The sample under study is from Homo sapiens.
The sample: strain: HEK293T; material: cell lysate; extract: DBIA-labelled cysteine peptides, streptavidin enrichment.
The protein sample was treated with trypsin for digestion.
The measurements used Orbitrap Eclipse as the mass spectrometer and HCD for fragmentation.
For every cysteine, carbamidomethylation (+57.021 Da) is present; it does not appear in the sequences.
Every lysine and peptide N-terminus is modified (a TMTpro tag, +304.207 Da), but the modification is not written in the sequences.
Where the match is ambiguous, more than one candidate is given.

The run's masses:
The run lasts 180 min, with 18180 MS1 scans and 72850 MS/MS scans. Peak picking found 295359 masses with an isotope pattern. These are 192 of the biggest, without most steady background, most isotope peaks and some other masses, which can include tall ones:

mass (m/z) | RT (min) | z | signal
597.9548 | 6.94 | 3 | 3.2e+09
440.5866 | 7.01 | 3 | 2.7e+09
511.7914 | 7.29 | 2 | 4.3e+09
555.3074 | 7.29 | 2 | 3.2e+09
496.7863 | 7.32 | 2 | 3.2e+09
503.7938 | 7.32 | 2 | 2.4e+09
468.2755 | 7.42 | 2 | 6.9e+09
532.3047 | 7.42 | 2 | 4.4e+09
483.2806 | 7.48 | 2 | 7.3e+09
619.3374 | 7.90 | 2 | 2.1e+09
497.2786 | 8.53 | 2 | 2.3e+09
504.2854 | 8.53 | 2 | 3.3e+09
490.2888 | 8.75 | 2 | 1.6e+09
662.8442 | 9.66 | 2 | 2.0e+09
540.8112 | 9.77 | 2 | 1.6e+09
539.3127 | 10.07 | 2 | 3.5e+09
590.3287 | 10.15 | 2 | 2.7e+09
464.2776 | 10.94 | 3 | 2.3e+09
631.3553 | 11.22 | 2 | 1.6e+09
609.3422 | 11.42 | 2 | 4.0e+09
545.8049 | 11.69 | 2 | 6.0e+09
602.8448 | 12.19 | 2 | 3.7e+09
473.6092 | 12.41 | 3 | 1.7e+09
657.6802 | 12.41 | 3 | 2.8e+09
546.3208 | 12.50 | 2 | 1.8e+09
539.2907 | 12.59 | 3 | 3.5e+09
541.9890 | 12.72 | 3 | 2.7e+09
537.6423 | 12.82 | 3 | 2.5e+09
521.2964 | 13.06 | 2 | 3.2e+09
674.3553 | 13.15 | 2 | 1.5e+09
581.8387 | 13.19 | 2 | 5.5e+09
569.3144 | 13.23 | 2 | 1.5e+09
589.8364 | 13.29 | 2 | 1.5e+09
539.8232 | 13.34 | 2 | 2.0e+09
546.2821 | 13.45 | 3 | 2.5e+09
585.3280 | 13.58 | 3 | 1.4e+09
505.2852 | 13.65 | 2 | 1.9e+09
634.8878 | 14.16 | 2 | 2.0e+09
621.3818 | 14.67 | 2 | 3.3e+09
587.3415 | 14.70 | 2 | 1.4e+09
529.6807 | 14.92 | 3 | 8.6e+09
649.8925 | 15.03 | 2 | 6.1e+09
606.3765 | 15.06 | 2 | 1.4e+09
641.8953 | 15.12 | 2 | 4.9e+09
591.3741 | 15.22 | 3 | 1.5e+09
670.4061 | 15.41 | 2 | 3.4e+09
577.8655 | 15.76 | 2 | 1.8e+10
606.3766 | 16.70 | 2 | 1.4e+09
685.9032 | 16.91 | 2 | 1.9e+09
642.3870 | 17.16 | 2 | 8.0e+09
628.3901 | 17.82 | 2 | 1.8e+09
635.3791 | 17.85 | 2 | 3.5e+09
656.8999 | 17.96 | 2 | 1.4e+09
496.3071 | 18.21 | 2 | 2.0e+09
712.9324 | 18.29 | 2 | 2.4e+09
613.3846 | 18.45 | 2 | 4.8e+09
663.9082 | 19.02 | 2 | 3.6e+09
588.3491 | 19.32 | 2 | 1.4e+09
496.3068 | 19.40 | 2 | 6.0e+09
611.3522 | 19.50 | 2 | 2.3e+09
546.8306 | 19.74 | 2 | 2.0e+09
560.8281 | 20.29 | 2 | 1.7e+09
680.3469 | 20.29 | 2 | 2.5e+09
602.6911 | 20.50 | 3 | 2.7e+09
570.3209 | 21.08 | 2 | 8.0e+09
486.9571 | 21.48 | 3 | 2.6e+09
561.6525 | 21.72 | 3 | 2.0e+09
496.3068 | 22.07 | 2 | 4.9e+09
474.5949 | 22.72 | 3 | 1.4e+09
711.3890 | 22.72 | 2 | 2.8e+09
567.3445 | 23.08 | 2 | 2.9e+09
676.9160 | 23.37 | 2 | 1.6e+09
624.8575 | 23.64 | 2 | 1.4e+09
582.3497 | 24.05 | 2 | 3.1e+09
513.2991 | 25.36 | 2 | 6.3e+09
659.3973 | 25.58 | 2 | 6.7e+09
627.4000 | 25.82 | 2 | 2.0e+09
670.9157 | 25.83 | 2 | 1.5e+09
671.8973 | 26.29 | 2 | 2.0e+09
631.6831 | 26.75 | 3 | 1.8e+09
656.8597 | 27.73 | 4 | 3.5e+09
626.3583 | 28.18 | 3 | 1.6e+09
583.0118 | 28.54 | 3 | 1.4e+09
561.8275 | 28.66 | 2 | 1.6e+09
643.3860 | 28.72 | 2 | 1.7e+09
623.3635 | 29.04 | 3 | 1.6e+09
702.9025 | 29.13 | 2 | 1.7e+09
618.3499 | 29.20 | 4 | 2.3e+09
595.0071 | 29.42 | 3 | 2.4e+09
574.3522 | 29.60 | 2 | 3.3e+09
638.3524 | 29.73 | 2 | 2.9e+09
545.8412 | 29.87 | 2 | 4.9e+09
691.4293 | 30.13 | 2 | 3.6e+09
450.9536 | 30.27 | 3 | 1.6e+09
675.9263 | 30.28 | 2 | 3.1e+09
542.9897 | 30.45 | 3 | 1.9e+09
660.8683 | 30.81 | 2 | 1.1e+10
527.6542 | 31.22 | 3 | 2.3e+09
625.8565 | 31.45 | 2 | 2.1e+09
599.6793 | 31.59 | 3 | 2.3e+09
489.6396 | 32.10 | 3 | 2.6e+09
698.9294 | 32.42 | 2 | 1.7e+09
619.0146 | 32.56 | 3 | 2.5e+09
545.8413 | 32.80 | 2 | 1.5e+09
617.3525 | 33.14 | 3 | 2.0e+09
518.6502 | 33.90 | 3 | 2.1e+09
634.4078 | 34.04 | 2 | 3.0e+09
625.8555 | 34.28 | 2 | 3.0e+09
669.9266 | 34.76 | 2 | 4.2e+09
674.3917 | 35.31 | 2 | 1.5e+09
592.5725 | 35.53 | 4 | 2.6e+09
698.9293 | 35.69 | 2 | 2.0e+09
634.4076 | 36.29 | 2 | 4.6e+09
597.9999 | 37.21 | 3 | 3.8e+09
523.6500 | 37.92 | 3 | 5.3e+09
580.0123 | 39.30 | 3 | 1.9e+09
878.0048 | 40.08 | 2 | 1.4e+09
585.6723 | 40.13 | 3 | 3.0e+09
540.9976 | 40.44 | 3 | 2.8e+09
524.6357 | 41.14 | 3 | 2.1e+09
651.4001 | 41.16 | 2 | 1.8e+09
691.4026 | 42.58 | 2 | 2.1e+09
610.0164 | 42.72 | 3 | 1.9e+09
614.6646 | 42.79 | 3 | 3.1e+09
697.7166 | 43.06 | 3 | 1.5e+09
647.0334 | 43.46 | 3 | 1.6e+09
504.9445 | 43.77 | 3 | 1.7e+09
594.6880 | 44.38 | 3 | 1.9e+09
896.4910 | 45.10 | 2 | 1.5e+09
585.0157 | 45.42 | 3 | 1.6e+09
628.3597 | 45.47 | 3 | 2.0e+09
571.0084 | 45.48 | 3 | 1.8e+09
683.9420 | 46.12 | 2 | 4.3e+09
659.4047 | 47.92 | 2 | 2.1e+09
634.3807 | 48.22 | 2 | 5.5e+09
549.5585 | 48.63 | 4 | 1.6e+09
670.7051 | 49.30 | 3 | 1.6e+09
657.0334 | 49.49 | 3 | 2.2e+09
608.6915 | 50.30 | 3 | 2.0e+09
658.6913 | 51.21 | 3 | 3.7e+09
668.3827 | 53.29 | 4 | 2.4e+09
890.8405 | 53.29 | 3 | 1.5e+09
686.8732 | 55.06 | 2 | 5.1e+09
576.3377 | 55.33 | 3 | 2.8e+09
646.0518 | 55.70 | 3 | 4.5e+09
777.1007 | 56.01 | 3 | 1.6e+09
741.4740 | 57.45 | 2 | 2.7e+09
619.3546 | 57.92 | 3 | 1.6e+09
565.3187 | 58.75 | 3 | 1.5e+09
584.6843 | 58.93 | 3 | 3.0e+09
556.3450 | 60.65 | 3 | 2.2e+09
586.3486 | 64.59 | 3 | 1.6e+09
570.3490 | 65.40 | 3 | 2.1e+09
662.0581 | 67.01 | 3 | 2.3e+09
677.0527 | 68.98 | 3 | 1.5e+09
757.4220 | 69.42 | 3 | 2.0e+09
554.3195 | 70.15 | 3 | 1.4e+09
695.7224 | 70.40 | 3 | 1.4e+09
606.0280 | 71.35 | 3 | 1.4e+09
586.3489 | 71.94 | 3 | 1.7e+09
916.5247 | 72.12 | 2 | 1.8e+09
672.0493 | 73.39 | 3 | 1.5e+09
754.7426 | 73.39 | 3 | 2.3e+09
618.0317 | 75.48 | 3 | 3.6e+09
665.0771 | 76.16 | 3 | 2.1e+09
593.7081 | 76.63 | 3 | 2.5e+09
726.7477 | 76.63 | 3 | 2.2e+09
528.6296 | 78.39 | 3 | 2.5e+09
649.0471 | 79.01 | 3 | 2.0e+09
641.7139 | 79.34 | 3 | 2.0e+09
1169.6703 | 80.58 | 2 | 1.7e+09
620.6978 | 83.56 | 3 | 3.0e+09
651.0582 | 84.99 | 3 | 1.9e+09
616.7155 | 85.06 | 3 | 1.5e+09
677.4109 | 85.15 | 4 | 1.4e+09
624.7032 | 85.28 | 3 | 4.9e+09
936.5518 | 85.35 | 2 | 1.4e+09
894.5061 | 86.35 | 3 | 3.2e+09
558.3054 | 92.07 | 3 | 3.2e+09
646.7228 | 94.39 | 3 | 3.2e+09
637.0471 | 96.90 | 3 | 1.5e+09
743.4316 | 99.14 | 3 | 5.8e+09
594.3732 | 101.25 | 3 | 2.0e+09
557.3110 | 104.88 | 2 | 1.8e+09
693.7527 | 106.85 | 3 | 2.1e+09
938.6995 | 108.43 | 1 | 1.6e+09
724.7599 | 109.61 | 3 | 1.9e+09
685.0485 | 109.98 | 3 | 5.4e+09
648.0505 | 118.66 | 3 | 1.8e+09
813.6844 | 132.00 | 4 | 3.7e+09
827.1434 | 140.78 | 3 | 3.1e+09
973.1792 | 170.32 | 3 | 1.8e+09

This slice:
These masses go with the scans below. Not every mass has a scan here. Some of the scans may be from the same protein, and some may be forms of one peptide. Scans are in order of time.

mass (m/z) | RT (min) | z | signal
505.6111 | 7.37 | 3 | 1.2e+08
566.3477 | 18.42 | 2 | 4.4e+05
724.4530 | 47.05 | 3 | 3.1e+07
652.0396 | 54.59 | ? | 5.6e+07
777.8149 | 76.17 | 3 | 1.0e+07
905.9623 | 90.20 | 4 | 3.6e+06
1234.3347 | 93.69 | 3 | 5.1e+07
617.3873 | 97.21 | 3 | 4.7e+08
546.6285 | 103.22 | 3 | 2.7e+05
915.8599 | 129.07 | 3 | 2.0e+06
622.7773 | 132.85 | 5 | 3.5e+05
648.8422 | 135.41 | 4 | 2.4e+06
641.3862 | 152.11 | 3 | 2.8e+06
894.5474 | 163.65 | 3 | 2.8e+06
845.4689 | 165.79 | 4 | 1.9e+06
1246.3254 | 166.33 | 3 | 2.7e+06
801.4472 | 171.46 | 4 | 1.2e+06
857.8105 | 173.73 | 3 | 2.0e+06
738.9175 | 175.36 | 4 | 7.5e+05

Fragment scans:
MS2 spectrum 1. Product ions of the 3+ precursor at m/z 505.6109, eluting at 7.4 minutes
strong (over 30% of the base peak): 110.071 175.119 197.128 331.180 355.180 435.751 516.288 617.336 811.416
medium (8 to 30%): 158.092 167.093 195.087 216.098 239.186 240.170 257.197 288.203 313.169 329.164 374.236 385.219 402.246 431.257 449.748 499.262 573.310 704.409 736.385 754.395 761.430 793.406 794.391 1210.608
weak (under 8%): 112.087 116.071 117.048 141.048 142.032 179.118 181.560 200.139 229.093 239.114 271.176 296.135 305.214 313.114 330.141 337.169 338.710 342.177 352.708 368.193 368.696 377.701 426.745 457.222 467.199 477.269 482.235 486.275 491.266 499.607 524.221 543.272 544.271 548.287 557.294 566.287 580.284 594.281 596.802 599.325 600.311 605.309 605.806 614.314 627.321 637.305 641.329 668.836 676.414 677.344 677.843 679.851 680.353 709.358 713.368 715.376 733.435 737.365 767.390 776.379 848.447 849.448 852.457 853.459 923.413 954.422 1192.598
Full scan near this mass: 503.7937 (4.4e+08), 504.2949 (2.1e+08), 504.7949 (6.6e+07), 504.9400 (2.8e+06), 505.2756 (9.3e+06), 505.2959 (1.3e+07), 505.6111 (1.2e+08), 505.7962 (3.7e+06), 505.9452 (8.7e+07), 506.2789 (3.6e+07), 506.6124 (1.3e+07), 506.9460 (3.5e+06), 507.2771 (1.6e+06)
Proposed peptide: VHYGHSNQLR, toss-up; VHYGHSQNLR, long shot
Two adjacent residues could be the other way round.
From: Ethanolamine-phosphate cytidylyltransferase (PCYT2, Q99447), if the peptide is right
Labelled peaks for the leading candidate:
* 110.07 = imm. H
* 112.09 = imm. R-NH3
* 158.09 = y_1-NH3
* 175.12 = y_1
* 271.18 = b_2^2
* 288.20 = y_2
* 305.21 = intact tag
* 330.14 = SNQ internal
* 352.71 = b_3^2
* 368.70 = y_6-H2O^2
* 377.70 = y_6^2
* 449.75 = b_5^2
* 467.20 = HSNQ internal
* 499.61 = precursor-H2O^3
* 599.33 = y_5-H2O
* 600.31 = y_5-NH3
* 605.31 = b_8-H2O^2
* 605.81 = b_8-NH3^2
* 614.31 = b_8^2
* 617.34 = y_5
* 676.41 = a_3
* 704.41 = b_3
* 733.44 = a_4
* 736.39 = y_6-H2O
* 737.37 = y_6-NH3
* 754.40 = y_6
* 761.43 = b_4
* 793.41 = y_7-H2O
* 794.39 = y_7-NH3
* 811.42 = y_7

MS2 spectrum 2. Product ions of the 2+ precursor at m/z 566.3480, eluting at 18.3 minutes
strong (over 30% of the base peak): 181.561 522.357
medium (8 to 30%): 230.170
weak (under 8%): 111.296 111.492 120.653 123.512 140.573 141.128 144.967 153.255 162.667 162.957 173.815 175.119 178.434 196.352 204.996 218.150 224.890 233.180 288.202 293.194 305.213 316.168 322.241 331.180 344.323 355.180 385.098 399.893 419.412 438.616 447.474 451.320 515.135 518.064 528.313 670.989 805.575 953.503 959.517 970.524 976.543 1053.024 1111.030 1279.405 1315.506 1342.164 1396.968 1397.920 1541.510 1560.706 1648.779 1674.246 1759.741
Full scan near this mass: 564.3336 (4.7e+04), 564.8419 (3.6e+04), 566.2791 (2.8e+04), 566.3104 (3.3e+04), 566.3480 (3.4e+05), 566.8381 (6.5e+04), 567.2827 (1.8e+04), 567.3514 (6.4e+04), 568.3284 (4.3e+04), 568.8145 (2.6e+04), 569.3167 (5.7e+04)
Proposed peptide: none found

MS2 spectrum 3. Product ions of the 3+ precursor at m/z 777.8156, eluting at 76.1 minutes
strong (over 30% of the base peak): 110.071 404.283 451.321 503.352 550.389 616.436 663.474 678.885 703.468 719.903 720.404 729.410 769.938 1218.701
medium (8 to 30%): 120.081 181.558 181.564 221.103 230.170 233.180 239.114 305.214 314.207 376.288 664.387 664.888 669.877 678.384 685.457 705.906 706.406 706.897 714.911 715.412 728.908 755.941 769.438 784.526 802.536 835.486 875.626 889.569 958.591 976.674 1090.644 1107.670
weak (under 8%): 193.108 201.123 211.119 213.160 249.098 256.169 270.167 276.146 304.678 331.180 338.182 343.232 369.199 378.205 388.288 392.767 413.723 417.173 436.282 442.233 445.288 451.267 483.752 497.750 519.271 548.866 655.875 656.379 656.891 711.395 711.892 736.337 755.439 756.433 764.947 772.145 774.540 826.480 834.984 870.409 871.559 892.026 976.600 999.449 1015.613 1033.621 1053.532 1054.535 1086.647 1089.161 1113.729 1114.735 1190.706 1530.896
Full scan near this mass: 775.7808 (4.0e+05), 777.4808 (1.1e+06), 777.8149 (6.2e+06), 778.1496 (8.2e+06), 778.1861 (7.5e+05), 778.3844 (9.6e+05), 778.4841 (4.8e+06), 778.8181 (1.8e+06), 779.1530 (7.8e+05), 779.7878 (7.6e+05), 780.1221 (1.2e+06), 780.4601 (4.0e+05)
Proposed peptide: VVLSVSSGGQHTVLLVK, near certain
From: Regulator of chromosome condensation (RCC1, P18754)
Labelled peaks:
* 110.07 = imm. H
* 201.12 = LS internal
* 211.12 = HT-CO internal
* 213.16 = VL internal
* 221.10 = HT-H2O internal
* 239.11 = HT internal
* 305.21 = intact tag
* 314.21 = TVL internal
* 338.18 = HTV internal
* 376.29 = a_1
* 404.28 = b_1
* 451.27 = HTVL internal
* 451.32 = y_1
* 503.35 = b_2
* 550.39 = y_2
* 616.44 = b_3
* 663.47 = y_3
* 669.88 = b_11-NH3^2
* 678.38 = b_11^2
* 678.89 = b_11^2+i
* 685.46 = b_4-H2O
* 703.47 = b_4
* 719.90 = b_12-H2O^2
* 720.40 = b_12-H2O^2+i
* 728.91 = b_12^2
* 729.41 = b_12^2+i
* 769.44 = b_13-H2O^2
* 772.15 = precursor-NH3^3
* 774.54 = a_5
* 784.53 = b_5-H2O
* 802.54 = b_5
* 834.98 = b_14^2
* 871.56 = b_6-H2O
* 875.63 = y_5
* 889.57 = b_6
* 958.59 = b_7-H2O
* 976.60 = b_7
* 976.67 = y_6
* 1015.61 = b_8-H2O
* 1033.62 = b_8
* 1090.64 = b_9
* 1113.73 = y_7
* 1114.74 = y_7+i
* 1190.71 = a_10
* 1218.70 = b_10

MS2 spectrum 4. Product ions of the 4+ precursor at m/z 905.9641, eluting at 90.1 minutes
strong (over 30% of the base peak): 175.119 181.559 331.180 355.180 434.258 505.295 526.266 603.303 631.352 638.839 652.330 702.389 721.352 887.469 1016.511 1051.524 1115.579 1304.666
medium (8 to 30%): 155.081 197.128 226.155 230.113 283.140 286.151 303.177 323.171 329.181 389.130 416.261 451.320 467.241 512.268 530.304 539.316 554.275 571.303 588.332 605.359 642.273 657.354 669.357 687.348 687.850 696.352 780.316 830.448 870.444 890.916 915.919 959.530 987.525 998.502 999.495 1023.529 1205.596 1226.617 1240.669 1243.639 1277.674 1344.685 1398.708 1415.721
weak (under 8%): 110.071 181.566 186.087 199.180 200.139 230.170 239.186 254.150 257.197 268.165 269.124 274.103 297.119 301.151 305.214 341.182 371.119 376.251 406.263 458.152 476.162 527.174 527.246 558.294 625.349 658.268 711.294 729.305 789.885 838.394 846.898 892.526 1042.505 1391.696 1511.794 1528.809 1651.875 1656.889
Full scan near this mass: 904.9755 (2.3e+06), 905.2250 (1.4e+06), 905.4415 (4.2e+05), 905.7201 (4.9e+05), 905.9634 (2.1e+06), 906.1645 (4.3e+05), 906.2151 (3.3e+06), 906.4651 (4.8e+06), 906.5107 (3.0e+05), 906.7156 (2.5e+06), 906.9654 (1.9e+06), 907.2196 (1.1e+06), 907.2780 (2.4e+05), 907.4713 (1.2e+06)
Proposed peptide: VREAMCPGVSGEDSSLLLATQVEGQATNLQR, near certain
From: Junction plakoglobin (JUP, P14923)
Labelled peaks:
* 155.08 = PG internal
* 175.12 = y_1
* 186.09 = GQ internal
* 230.11 = TQ internal
* 254.15 = PGV internal
* 274.10 = SGE internal
* 283.14 = ATQ-H2O internal
* 286.15 = y_2-NH3
* 301.15 = ATQ internal
* 303.18 = y_2
* 305.21 = intact tag
* 329.18 = TQV internal
* 341.18 = PGVS internal
* 389.13 = MCP internal
* 416.26 = y_3
* 526.27 = b_6^2
* 527.25 = PGVSGE internal
* 530.30 = y_4
* 558.29 = y_10^2
* 603.30 = b_8^2
* 631.35 = y_5
* 687.35 = b_10-H2O^2
* 687.85 = b_10-NH3^2
* 696.35 = b_10^2
* 702.39 = y_6
* 830.45 = y_7
* 838.39 = b_13-NH3^2
* 846.90 = b_13^2
* 870.44 = y_8-NH3
* 887.47 = y_8
* 998.50 = y_9-H2O
* 1016.51 = y_9
* 1051.52 = b_6
* 1115.58 = y_10
* 1226.62 = y_11-NH3
* 1243.64 = y_11
* 1304.67 = b_9
* 1344.69 = y_12
* 1391.70 = b_10
* 1398.71 = y_13-NH3
* 1415.72 = y_13
* 1528.81 = y_14

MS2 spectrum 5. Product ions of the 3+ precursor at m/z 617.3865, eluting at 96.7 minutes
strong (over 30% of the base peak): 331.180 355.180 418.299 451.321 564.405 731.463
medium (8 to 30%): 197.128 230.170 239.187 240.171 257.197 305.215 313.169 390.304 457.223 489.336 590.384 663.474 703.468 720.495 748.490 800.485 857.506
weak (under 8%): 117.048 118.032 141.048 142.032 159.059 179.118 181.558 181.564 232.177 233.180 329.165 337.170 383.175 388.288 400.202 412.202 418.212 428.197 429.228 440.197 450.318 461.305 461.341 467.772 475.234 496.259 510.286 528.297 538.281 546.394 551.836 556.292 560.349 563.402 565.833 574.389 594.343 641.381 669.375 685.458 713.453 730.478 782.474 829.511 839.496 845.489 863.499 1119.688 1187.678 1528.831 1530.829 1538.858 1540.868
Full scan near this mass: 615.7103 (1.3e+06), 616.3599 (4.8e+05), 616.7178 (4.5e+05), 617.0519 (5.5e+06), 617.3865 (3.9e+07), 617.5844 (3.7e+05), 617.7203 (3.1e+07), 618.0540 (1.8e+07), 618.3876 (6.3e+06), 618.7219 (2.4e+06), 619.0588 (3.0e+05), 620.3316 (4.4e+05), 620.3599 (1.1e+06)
Proposed peptide: IIAENERLRK, long shot
From: Centrosomal protein of 290 kDa (CEP290, O15078), if the peptide is right
Labelled peaks:
* 305.22 = intact tag
* 390.30 = a_1
* 418.30 = b_1
* 451.32 = y_1
* 551.84 = y_6-NH3^2
* 560.35 = y_6^2
* 565.83 = b_7^2
* 590.38 = y_2-NH3
* 703.47 = y_3-NH3
* 713.45 = b_4-H2O
* 720.50 = y_3
* 731.46 = b_4
* 1119.69 = y_6

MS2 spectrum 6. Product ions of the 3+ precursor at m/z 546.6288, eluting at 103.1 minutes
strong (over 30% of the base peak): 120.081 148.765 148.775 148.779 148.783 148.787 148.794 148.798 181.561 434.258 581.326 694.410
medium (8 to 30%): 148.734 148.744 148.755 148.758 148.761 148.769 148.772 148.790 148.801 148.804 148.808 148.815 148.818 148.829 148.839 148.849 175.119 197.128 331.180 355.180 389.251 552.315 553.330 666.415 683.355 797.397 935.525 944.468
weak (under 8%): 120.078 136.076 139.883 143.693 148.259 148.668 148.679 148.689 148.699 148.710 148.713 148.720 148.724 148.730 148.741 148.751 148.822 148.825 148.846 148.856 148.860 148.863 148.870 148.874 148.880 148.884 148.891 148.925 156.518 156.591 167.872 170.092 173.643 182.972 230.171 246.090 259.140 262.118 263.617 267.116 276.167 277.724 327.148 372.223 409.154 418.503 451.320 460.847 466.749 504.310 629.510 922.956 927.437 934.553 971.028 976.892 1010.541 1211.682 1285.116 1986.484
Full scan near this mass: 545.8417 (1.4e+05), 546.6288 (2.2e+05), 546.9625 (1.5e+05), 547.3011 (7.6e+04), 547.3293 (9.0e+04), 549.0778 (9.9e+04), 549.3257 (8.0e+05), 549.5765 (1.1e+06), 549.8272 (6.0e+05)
Proposed peptide: EFLFNMYLTR, near certain
From: Homeobox protein Hox-A9 (HOXA9, P31269) (or a close relative)
Labelled peaks:
* 120.08 = imm. F
* 136.08 = imm. Y
* 175.12 = y_1
* 259.14 = y_2-NH3
* 276.17 = y_2
* 372.22 = y_3-NH3
* 389.25 = y_3
* 409.15 = NMY internal
* 434.26 = b_1
* 552.32 = y_4
* 553.33 = a_2
* 581.33 = b_2
* 666.42 = a_3
* 683.36 = y_5
* 694.41 = b_3
* 797.40 = y_6
* 927.44 = y_7-NH3
* 944.47 = y_7

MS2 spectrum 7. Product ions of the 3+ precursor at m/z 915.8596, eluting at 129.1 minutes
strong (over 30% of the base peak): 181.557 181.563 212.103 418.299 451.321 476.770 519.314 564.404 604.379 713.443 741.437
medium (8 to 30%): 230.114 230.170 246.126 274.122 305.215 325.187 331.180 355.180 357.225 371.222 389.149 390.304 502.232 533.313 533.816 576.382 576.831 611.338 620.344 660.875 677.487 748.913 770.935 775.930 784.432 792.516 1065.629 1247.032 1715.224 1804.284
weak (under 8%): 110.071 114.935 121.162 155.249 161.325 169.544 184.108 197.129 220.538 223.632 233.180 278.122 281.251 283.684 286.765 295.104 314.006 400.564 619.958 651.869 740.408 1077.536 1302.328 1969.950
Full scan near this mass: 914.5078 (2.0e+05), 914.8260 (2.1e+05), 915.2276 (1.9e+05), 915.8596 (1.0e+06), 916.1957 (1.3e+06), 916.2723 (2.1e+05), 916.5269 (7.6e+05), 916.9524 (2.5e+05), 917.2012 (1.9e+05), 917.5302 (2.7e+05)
Proposed peptide: IWHPNISSVTGAICLDILK, near certain
From: Ubiquitin-conjugating enzyme E2 K (UBE2K, P61086)
Labelled peaks:
* 110.07 = imm. H
* 184.11 = PN-CO internal
* 212.10 = PN internal
* 230.11 = TGA internal
* 246.13 = IC-CO internal
* 274.12 = IC internal
* 305.22 = intact tag
* 325.19 = PNI internal
* 371.22 = b_3^2
* 389.15 = CLD internal
* 390.30 = a_1
* 418.30 = b_1
* 451.32 = y_1
* 476.77 = b_5^2
* 502.23 = ICLD internal
* 533.31 = b_6^2
* 564.40 = y_2
* 576.38 = a_2
* 576.83 = b_7^2
* 604.38 = b_2
* 611.34 = b_8-H2O^2
* 620.34 = b_8^2
* 660.88 = b_9-H2O^2
* 677.49 = y_3
* 713.44 = a_3
* 741.44 = b_3
* 748.91 = b_11^2
* 784.43 = b_12^2
* 792.52 = y_4

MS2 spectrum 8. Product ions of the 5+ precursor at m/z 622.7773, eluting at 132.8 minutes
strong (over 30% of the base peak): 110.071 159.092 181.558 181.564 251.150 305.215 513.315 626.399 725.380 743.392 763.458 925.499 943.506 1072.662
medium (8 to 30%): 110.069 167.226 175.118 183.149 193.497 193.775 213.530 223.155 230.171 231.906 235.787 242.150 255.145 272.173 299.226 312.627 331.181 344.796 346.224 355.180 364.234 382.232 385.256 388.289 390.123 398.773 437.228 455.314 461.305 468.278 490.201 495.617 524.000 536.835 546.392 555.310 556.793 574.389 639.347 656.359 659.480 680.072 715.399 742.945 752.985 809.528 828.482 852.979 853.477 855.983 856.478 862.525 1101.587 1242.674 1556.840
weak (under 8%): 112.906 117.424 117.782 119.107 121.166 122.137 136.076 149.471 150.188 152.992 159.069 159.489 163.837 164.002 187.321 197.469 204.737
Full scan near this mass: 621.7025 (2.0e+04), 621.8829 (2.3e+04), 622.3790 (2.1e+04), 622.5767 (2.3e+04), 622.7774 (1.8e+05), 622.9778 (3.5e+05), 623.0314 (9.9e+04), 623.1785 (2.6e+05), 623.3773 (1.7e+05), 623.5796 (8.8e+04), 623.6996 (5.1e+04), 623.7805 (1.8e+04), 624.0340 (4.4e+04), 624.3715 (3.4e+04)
Proposed peptide: YSTSLSWIHLLKPLVHLQLPR, near certain
From: TBC1 domain family member 23 (TBC1D23, Q9NUY8)
Labelled peaks:
* 110.07 = imm. H
* 136.08 = imm. Y
* 159.09 = imm. W
* 175.12 = y_1
* 223.16 = IH-CO internal
* 242.15 = LQ internal
* 251.15 = IH internal
* 255.15 = y_2-NH3
* 272.17 = y_2
* 305.22 = intact tag
* 364.23 = IHL internal
* 382.23 = y_6^2
* 385.26 = y_3
* 437.23 = WIH internal
* 468.28 = b_1
* 513.32 = y_4
* 536.84 = y_9^2
* 546.39 = LK internal
* 555.31 = b_2
* 626.40 = y_5
* 656.36 = b_3
* 659.48 = LLK internal
* 680.07 = b_12^3
* 715.40 = a_4
* 725.38 = b_4-H2O
* 743.39 = b_4
* 752.99 = y_10^2
* 763.46 = y_6
* 809.53 = y_11^2
* 828.48 = a_5
* 856.48 = b_5
* 862.53 = y_7
* 925.50 = b_6-H2O
* 943.51 = b_6
* 1072.66 = y_9
* 1242.67 = b_8

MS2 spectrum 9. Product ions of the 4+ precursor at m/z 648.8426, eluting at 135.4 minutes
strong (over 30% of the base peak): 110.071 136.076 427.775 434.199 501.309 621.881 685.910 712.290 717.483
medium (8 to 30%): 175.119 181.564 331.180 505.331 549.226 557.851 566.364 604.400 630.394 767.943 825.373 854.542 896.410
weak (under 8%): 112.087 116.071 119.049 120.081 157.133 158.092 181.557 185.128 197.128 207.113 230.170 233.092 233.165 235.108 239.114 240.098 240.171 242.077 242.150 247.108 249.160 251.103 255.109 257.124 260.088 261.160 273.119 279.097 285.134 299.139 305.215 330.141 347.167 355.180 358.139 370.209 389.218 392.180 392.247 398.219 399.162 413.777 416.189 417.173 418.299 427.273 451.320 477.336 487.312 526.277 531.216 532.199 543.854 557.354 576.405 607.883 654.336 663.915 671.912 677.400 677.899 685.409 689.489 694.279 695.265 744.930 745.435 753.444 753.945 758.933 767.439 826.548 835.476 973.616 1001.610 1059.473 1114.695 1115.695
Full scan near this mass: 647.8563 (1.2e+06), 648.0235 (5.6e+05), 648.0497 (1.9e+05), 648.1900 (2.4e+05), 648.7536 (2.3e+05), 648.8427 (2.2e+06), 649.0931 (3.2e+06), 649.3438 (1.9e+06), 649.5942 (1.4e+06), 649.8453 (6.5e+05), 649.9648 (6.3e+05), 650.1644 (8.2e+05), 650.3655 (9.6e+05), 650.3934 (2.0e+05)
Proposed peptide: SLVLHFLQQYYAIYDSGDR, near certain
From: Nuclear RNA export factor 1 (NXF1, Q9UBU9)
Labelled peaks:
* 110.07 = imm. H
* 112.09 = imm. R-NH3
* 120.08 = imm. F
* 136.08 = imm. Y
* 157.13 = AI-CO internal
* 158.09 = y_1-NH3
* 175.12 = y_1
* 185.13 = AI internal
* 207.11 = YA-CO internal
* 233.17 = FL-CO internal
* 235.11 = YA internal
* 242.08 = DSG-H2O internal
* 242.15 = LQ internal
* 251.10 = YD-CO internal
* 257.12 = QQ internal
* 260.09 = DSG internal
* 261.16 = FL internal
* 273.12 = y_2-NH3
* 279.10 = YD internal
* 285.13 = HF internal
* 305.22 = intact tag
* 330.14 = y_3-NH3
* 347.17 = y_3
* 370.21 = LQQ internal
* 389.22 = FLQ internal
* 392.18 = IYD internal
* 392.25 = b_1
* 398.22 = LHF internal
* 416.19 = y_4-H2O
* 417.17 = y_4-NH3
* 427.78 = b_5^2
* 434.20 = y_4
* 477.34 = a_2
* 501.31 = b_6^2
* 505.33 = b_2
* 526.28 = HFLQ internal
* 531.22 = y_5-H2O
* 532.20 = y_5-NH3
* 549.23 = y_5
* 557.85 = b_7^2
* 576.41 = a_3
* 604.40 = b_3
* 621.88 = b_8^2
* 677.40 = b_9-NH3^2
* 677.90 = b_9-NH3^2+i
* 685.91 = b_9^2
* 689.49 = a_4
* 694.28 = y_6-H2O
* 695.27 = y_6-NH3
* 712.29 = y_6
* 717.48 = b_4
* 758.93 = b_10-NH3^2
* 767.44 = b_10^2
* 767.94 = b_10^2+i
* 825.37 = y_7
* 826.55 = a_5
* 854.54 = b_5
* 896.41 = y_8
* 973.62 = a_6
* 1001.61 = b_6
* 1059.47 = y_9
* 1114.70 = b_7
* 1115.70 = b_7+i

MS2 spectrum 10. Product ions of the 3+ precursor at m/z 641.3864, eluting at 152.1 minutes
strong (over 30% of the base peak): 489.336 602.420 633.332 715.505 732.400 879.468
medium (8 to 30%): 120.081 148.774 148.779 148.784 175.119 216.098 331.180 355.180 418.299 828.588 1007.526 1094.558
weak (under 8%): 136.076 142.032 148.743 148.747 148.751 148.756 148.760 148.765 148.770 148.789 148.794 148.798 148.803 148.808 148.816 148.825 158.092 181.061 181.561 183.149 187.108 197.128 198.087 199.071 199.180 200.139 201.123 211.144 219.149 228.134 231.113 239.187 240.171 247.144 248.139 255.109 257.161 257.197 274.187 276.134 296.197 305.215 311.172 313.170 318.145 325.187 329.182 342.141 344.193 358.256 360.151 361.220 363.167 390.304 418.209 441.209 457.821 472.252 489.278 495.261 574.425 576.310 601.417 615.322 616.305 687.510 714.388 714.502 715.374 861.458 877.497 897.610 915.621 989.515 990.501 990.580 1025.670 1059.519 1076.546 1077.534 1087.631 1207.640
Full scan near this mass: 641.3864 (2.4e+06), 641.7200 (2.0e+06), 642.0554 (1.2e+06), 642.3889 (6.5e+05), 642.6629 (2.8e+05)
Proposed peptide: LALLLSQFVGSQSVR, near certain
From: Nuclear pore complex protein Nup98-Nup96 (NUP98, P52948)
Labelled peaks:
* 120.08 = imm. F
* 158.09 = y_1-NH3
* 175.12 = y_1
* 187.11 = SV internal
* 198.09 = SQ-H2O internal
* 201.12 = LS internal
* 216.10 = SQ internal
* 219.15 = FV-CO internal
* 247.14 = FV internal
* 248.14 = QF-CO internal
* 257.16 = y_2-NH3
* 274.19 = y_2
* 276.13 = QF internal
* 305.22 = intact tag
* 311.17 = LSQ-H2O internal
* 329.18 = LSQ internal
* 344.19 = y_3-NH3
* 360.15 = GSQS internal
* 361.22 = y_3
* 363.17 = SQF internal
* 390.30 = a_1
* 418.30 = b_1
* 472.25 = y_4-NH3
* 489.28 = y_4
* 489.34 = b_2
* 495.26 = y_9-H2O^2
* 574.43 = a_3
* 576.31 = y_5
* 602.42 = b_3
* 615.32 = y_6-H2O
* 616.31 = y_6-NH3
* 633.33 = y_6
* 687.51 = a_4
* 714.39 = y_7-H2O
* 715.37 = y_7-NH3
* 715.51 = b_4
* 732.40 = y_7
* 828.59 = b_5
* 861.46 = y_8-H2O
* 879.47 = y_8
* 897.61 = b_6-H2O
* 915.62 = b_6
* 989.52 = y_9-H2O
* 990.50 = y_9-NH3
* 1007.53 = y_9
* 1025.67 = b_7-H2O
* 1076.55 = y_10-H2O
* 1077.53 = y_10-NH3
* 1094.56 = y_10
* 1207.64 = y_11

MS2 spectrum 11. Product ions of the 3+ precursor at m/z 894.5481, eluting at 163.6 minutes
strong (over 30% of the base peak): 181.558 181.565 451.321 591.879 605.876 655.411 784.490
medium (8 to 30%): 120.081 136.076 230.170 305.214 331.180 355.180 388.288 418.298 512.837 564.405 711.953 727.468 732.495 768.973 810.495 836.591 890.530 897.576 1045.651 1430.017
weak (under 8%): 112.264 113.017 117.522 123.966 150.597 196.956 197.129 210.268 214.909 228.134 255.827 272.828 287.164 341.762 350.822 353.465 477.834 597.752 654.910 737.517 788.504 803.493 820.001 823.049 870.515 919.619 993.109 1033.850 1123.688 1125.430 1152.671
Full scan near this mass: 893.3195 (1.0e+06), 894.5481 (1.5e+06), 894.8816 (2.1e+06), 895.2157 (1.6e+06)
Proposed peptide: KVTSWVLNTFLGYLK, near certain
From: Glutamyl-tRNA(Gln) amidotransferase subunit B, mitochondrial (GATB, O75879)
Labelled peaks:
* 120.08 = imm. F
* 136.08 = imm. Y
* 228.13 = LN internal
* 305.21 = intact tag
* 451.32 = y_1
* 512.84 = b_4^2
* 564.41 = y_2
* 605.88 = b_5^2
* 655.41 = b_6^2
* 711.95 = b_7^2
* 727.47 = y_3
* 737.52 = b_1
* 768.97 = b_8^2
* 784.49 = y_4
* 810.50 = b_9-H2O^2
* 836.59 = b_2
* 897.58 = y_5
* 919.62 = b_3-H2O

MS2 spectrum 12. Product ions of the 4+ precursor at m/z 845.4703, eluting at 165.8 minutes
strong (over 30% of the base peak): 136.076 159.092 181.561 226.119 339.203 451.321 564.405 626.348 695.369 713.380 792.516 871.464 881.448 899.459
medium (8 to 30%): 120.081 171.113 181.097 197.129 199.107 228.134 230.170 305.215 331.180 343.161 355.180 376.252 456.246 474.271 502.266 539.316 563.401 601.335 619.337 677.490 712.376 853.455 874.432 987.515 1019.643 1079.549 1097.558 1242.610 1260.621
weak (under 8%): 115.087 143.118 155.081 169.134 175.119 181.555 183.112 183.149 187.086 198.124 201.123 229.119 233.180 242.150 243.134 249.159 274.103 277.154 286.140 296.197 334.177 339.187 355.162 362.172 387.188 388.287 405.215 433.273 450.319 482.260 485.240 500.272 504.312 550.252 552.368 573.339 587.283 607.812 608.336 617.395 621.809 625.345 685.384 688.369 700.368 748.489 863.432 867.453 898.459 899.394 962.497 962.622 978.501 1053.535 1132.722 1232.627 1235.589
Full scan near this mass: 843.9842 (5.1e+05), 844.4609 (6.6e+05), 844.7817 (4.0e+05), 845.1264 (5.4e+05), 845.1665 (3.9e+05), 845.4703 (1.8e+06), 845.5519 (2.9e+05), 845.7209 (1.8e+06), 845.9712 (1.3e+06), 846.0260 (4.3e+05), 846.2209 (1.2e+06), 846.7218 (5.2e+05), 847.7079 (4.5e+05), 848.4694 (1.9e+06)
Proposed peptide: AYSSWPTYPQLYVSGELIGGLDIIK, near certain
From: Glutaredoxin-3 (GLRX3, O76003)
Labelled peaks:
* 136.08 = imm. Y
* 143.12 = IG-CO internal
* 159.09 = imm. W
* 171.11 = IG internal
* 181.10 = PT-H2O internal
* 198.12 = PQ-CO internal
* 199.11 = PT internal
* 201.12 = LD-CO internal
* 226.12 = PQ internal
* 228.13 = IGG internal
* 229.12 = LD internal
* 242.15 = QL internal
* 243.13 = EL internal
* 249.16 = LY-CO internal
* 274.10 = SGE internal
* 277.15 = LY internal
* 286.14 = GLD internal
* 305.22 = intact tag
* 339.20 = PQL internal
* 343.16 = GGLD internal
* 362.17 = PTY internal
* 376.25 = b_1
* 387.19 = SGEL internal
* 405.22 = QLY internal
* 451.32 = y_1
* 502.27 = YPQL internal
* 539.32 = b_2
* 564.41 = y_2
* 587.28 = PTYPQ internal
* 601.34 = PQLYV internal
* 608.34 = b_3-H2O
* 626.35 = b_3
* 677.49 = y_3
* 685.38 = a_4
* 688.37 = PQLYVS internal
* 695.37 = b_4-H2O
* 700.37 = PTYPQL internal
* 713.38 = b_4
* 792.52 = y_4
* 871.46 = a_5
* 881.45 = b_5-H2O
* 899.46 = b_5
* 962.62 = y_6
* 978.50 = b_6-H2O
* 1019.64 = y_7
* 1079.55 = b_7-H2O
* 1097.56 = b_7
* 1132.72 = y_8
* 1232.63 = a_8
* 1242.61 = b_8-H2O
* 1260.62 = b_8

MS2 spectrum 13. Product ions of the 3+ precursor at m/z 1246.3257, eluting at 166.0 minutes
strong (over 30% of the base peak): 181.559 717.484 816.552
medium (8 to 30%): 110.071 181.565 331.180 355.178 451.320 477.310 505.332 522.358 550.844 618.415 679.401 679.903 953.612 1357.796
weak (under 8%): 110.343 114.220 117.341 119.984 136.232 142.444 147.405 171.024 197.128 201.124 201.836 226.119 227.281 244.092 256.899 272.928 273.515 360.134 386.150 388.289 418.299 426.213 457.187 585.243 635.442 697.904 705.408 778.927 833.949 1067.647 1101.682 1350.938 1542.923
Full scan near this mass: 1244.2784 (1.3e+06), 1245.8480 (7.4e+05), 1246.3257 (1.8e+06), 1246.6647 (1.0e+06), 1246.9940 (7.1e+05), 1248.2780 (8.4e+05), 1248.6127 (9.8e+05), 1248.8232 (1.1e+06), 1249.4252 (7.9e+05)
Proposed peptide: SLLVVHFWAPWAPQCAQMNEVMAELAK with an M+2 precursor, very likely
From: Glutaredoxin-3 (GLRX3, O76003)
Labelled peaks:
* 110.07 = imm. H
* 226.12 = PQ internal
* 244.09 = NE internal
* 355.18 = WAP internal
* 360.13 = QCA internal
* 386.15 = PQC internal
* 426.21 = APWA internal
* 451.32 = y_1
* 457.19 = APQC internal
* 477.31 = b_6^2
* 505.33 = b_2
* 522.36 = y_2
* 550.84 = b_7^2
* 585.24 = PQCAQ internal
* 618.42 = b_3
* 635.44 = y_3
* 679.40 = b_9^2
* 679.90 = b_9^2+i
* 717.48 = b_4
* 816.55 = b_5
* 953.61 = b_6
* 1357.80 = b_9

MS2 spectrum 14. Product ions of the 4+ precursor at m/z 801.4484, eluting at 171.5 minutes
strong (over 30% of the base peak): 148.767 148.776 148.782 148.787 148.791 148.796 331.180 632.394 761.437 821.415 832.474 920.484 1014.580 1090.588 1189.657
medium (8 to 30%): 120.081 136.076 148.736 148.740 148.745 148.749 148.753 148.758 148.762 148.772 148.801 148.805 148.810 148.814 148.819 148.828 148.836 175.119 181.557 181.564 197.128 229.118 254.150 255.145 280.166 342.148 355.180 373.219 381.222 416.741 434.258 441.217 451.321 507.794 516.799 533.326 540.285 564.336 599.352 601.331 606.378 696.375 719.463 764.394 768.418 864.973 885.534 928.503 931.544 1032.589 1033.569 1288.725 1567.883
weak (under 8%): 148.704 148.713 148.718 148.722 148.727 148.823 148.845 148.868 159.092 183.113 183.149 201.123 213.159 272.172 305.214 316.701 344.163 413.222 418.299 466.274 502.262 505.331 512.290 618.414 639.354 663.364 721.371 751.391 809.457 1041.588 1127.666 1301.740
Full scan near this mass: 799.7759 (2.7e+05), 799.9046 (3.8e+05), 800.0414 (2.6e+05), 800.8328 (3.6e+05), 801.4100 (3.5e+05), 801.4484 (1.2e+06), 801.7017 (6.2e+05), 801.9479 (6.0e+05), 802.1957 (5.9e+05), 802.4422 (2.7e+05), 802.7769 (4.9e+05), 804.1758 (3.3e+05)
Proposed peptide: EVVEAVTIVETPPM[Oxidation]VVVGIVGYVETPR, very likely
From: Large ribosomal subunit protein uL3 (RPL3, P39023)
Labelled peaks:
* 136.08 = imm. Y
* 175.12 = y_1
* 255.15 = y_2-NH3
* 272.17 = y_2
* 305.21 = intact tag
* 342.15 = PPM[Oxidation] internal
* 344.16 = PM[Oxidation]V internal
* 373.22 = y_3
* 434.26 = b_1
* 441.22 = PPM[Oxidation]V internal
* 502.26 = y_4
* 505.33 = a_2
* 533.33 = b_2
* 540.29 = PPM[Oxidation]VV internal
* 601.33 = y_5
* 632.39 = b_3
* 639.35 = PPM[Oxidation]VVV internal
* 761.44 = b_4
* 764.39 = y_6
* 821.42 = y_7
* 832.47 = b_5
* 864.97 = y_16^2
* 920.48 = y_8
* 931.54 = b_6
* 1014.58 = b_7-H2O
* 1032.59 = b_7
* 1033.57 = y_9
* 1090.59 = y_10
* 1127.67 = b_8-H2O
* 1189.66 = y_11
* 1288.73 = y_12
* 1567.88 = y_15-CH4SO

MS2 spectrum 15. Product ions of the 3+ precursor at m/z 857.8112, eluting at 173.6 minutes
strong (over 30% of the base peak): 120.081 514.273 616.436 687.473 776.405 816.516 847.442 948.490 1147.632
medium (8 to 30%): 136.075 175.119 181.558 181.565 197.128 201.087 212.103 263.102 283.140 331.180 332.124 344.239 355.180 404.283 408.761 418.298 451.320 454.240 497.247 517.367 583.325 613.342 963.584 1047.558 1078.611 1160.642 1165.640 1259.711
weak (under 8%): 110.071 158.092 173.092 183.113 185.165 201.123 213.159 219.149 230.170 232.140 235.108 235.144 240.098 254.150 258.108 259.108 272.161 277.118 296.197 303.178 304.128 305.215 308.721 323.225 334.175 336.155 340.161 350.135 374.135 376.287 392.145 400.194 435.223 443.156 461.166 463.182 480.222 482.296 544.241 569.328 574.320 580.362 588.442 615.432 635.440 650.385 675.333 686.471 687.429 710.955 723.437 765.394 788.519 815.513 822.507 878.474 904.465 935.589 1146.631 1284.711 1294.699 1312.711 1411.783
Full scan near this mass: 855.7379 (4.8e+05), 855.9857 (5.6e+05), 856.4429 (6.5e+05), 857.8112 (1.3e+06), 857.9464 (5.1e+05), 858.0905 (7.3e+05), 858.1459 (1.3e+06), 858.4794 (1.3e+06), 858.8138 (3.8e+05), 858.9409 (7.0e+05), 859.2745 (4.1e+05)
Proposed peptide: VIVAEFDSFVLVTAYVPNAGR, near certain
From: DNA repair nuclease/redox regulator APEX1 (APEX1, P27695)
Labelled peaks:
* 120.08 = imm. F
* 136.08 = imm. Y
* 158.09 = y_1-NH3
* 173.09 = TA internal
* 175.12 = y_1
* 183.11 = VT-H2O internal
* 185.17 = IV-CO internal
* 197.13 = VP internal
* 201.09 = AE internal
* 201.12 = VT internal
* 212.10 = PN internal
* 213.16 = IV internal
* 232.14 = y_2
* 235.11 = SF internal
* 254.15 = VTA-H2O internal
* 259.11 = EF-H2O internal
* 263.10 = FD internal
* 272.16 = VTA internal
* 277.12 = EF internal
* 283.14 = PNA internal
* 303.18 = y_3
* 305.22 = intact tag
* 332.12 = FDS-H2O internal
* 334.18 = SFV internal
* 336.16 = TAY internal
* 340.16 = PNAG internal
* 350.14 = FDS internal
* 374.14 = EFD-H2O internal
* 376.29 = a_1
* 392.15 = EFD internal
* 400.19 = y_4-NH3
* 404.28 = b_1
* 435.22 = VTAY internal
* 463.18 = AEFD internal
* 497.25 = y_5-NH3
* 514.27 = y_5
* 517.37 = b_2
* 588.44 = a_3
* 613.34 = y_6
* 616.44 = b_3
* 687.47 = b_4
* 776.41 = y_7
* 788.52 = a_5
* 816.52 = b_5
* 847.44 = y_8
* 935.59 = a_6
* 948.49 = y_9
* 963.58 = b_6
* 1047.56 = y_10
* 1078.61 = b_7
* 1147.63 = b_8-H2O
* 1160.64 = y_11
* 1165.64 = b_8
* 1259.71 = y_12
* 1284.71 = a_9
* 1294.70 = b_9-H2O
* 1312.71 = b_9
* 1411.78 = b_10

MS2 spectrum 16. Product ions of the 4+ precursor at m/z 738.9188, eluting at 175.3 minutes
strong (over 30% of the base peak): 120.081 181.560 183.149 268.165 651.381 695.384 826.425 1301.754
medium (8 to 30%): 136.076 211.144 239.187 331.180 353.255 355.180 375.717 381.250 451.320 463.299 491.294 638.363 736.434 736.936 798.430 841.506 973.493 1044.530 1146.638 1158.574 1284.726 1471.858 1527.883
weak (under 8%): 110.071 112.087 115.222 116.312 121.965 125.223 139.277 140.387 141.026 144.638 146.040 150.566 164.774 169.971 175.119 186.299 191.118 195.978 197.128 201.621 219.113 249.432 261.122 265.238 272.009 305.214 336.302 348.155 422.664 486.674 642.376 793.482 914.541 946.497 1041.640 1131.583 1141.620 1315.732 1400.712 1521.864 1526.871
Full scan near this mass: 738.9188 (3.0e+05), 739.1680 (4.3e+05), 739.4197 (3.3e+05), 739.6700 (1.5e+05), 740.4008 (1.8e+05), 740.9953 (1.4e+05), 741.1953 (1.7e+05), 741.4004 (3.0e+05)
Proposed peptide: WFGMFANLPIGIPYSISFKR, near certain
From: Sphingolipid delta(4)-desaturase DES1 (DEGS1, O15121)
Labelled peaks:
* 112.09 = imm. R-NH3
* 120.08 = imm. F
* 136.08 = imm. Y
* 175.12 = y_1
* 183.15 = LP-CO internal
* 191.12 = FA-CO internal
* 211.14 = LP internal
* 219.11 = FA internal
* 261.12 = PY internal
* 268.17 = PIG internal
* 305.21 = intact tag
* 348.16 = PYS internal
* 381.25 = LPIG internal
* 463.30 = a_1
* 491.29 = b_1
* 638.36 = b_2
* 642.38 = y_8-H2O^2
* 651.38 = y_8^2
* 695.38 = b_3
* 736.43 = y_10^2
* 736.94 = y_10^2+i
* 798.43 = a_4
* 826.43 = b_4
* 973.49 = b_5
* 1041.64 = y_6
* 1044.53 = b_6
* 1158.57 = b_7
* 1284.73 = y_8-NH3
* 1301.75 = y_8
* 1471.86 = y_10

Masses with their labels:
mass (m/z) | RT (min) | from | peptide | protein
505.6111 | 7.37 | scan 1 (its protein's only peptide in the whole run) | VHYGHSNQLR (uncertain) | PCYT2, if the peptide is right (rests on one peptide)
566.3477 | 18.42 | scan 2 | unknown | -
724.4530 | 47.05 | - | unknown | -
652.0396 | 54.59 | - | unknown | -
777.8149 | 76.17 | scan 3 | VVLSVSSGGQHTVLLVK | RCC1
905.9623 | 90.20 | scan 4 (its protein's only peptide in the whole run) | VREAMCPGVSGEDSSLLLATQVEGQATNLQR | JUP (rests on one peptide)
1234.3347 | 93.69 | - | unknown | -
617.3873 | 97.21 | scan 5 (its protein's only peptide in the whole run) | IIAENERLRK (only a guess) | CEP290, if the peptide is right (rests on one peptide)
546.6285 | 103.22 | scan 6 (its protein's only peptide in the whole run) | EFLFNMYLTR | HOXA9 (or a close relative) (rests on one peptide)
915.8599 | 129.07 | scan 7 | IWHPNISSVTGAICLDILK | UBE2K
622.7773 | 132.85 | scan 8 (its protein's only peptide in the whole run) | YSTSLSWIHLLKPLVHLQLPR | TBC1D23 (rests on one peptide)
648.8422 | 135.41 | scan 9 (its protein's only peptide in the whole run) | SLVLHFLQQYYAIYDSGDR | NXF1 (rests on one peptide)
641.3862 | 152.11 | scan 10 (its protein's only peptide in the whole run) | LALLLSQFVGSQSVR | NUP98 (rests on one peptide)
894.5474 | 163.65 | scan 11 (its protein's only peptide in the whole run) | KVTSWVLNTFLGYLK | GATB (rests on one peptide)
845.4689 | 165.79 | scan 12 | AYSSWPTYPQLYVSGELIGGLDIIK | GLRX3
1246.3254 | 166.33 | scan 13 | SLLVVHFWAPWAPQCAQMNEVMAELAK with an M+2 precursor | GLRX3
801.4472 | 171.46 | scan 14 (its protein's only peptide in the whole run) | EVVEAVTIVETPPM[Oxidation]VVVGIVGYVETPR | RPL3 (rests on one peptide)
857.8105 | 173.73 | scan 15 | VIVAEFDSFVLVTAYVPNAGR | APEX1
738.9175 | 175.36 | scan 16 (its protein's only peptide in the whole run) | WFGMFANLPIGIPYSISFKR | DEGS1 (rests on one peptide)

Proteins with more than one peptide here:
- Scans 12 and 13: 2 peptides of Glutaredoxin-3 (GLRX3, O76003). These scans cover residues 32-58 and 193-217 of its 335 residues.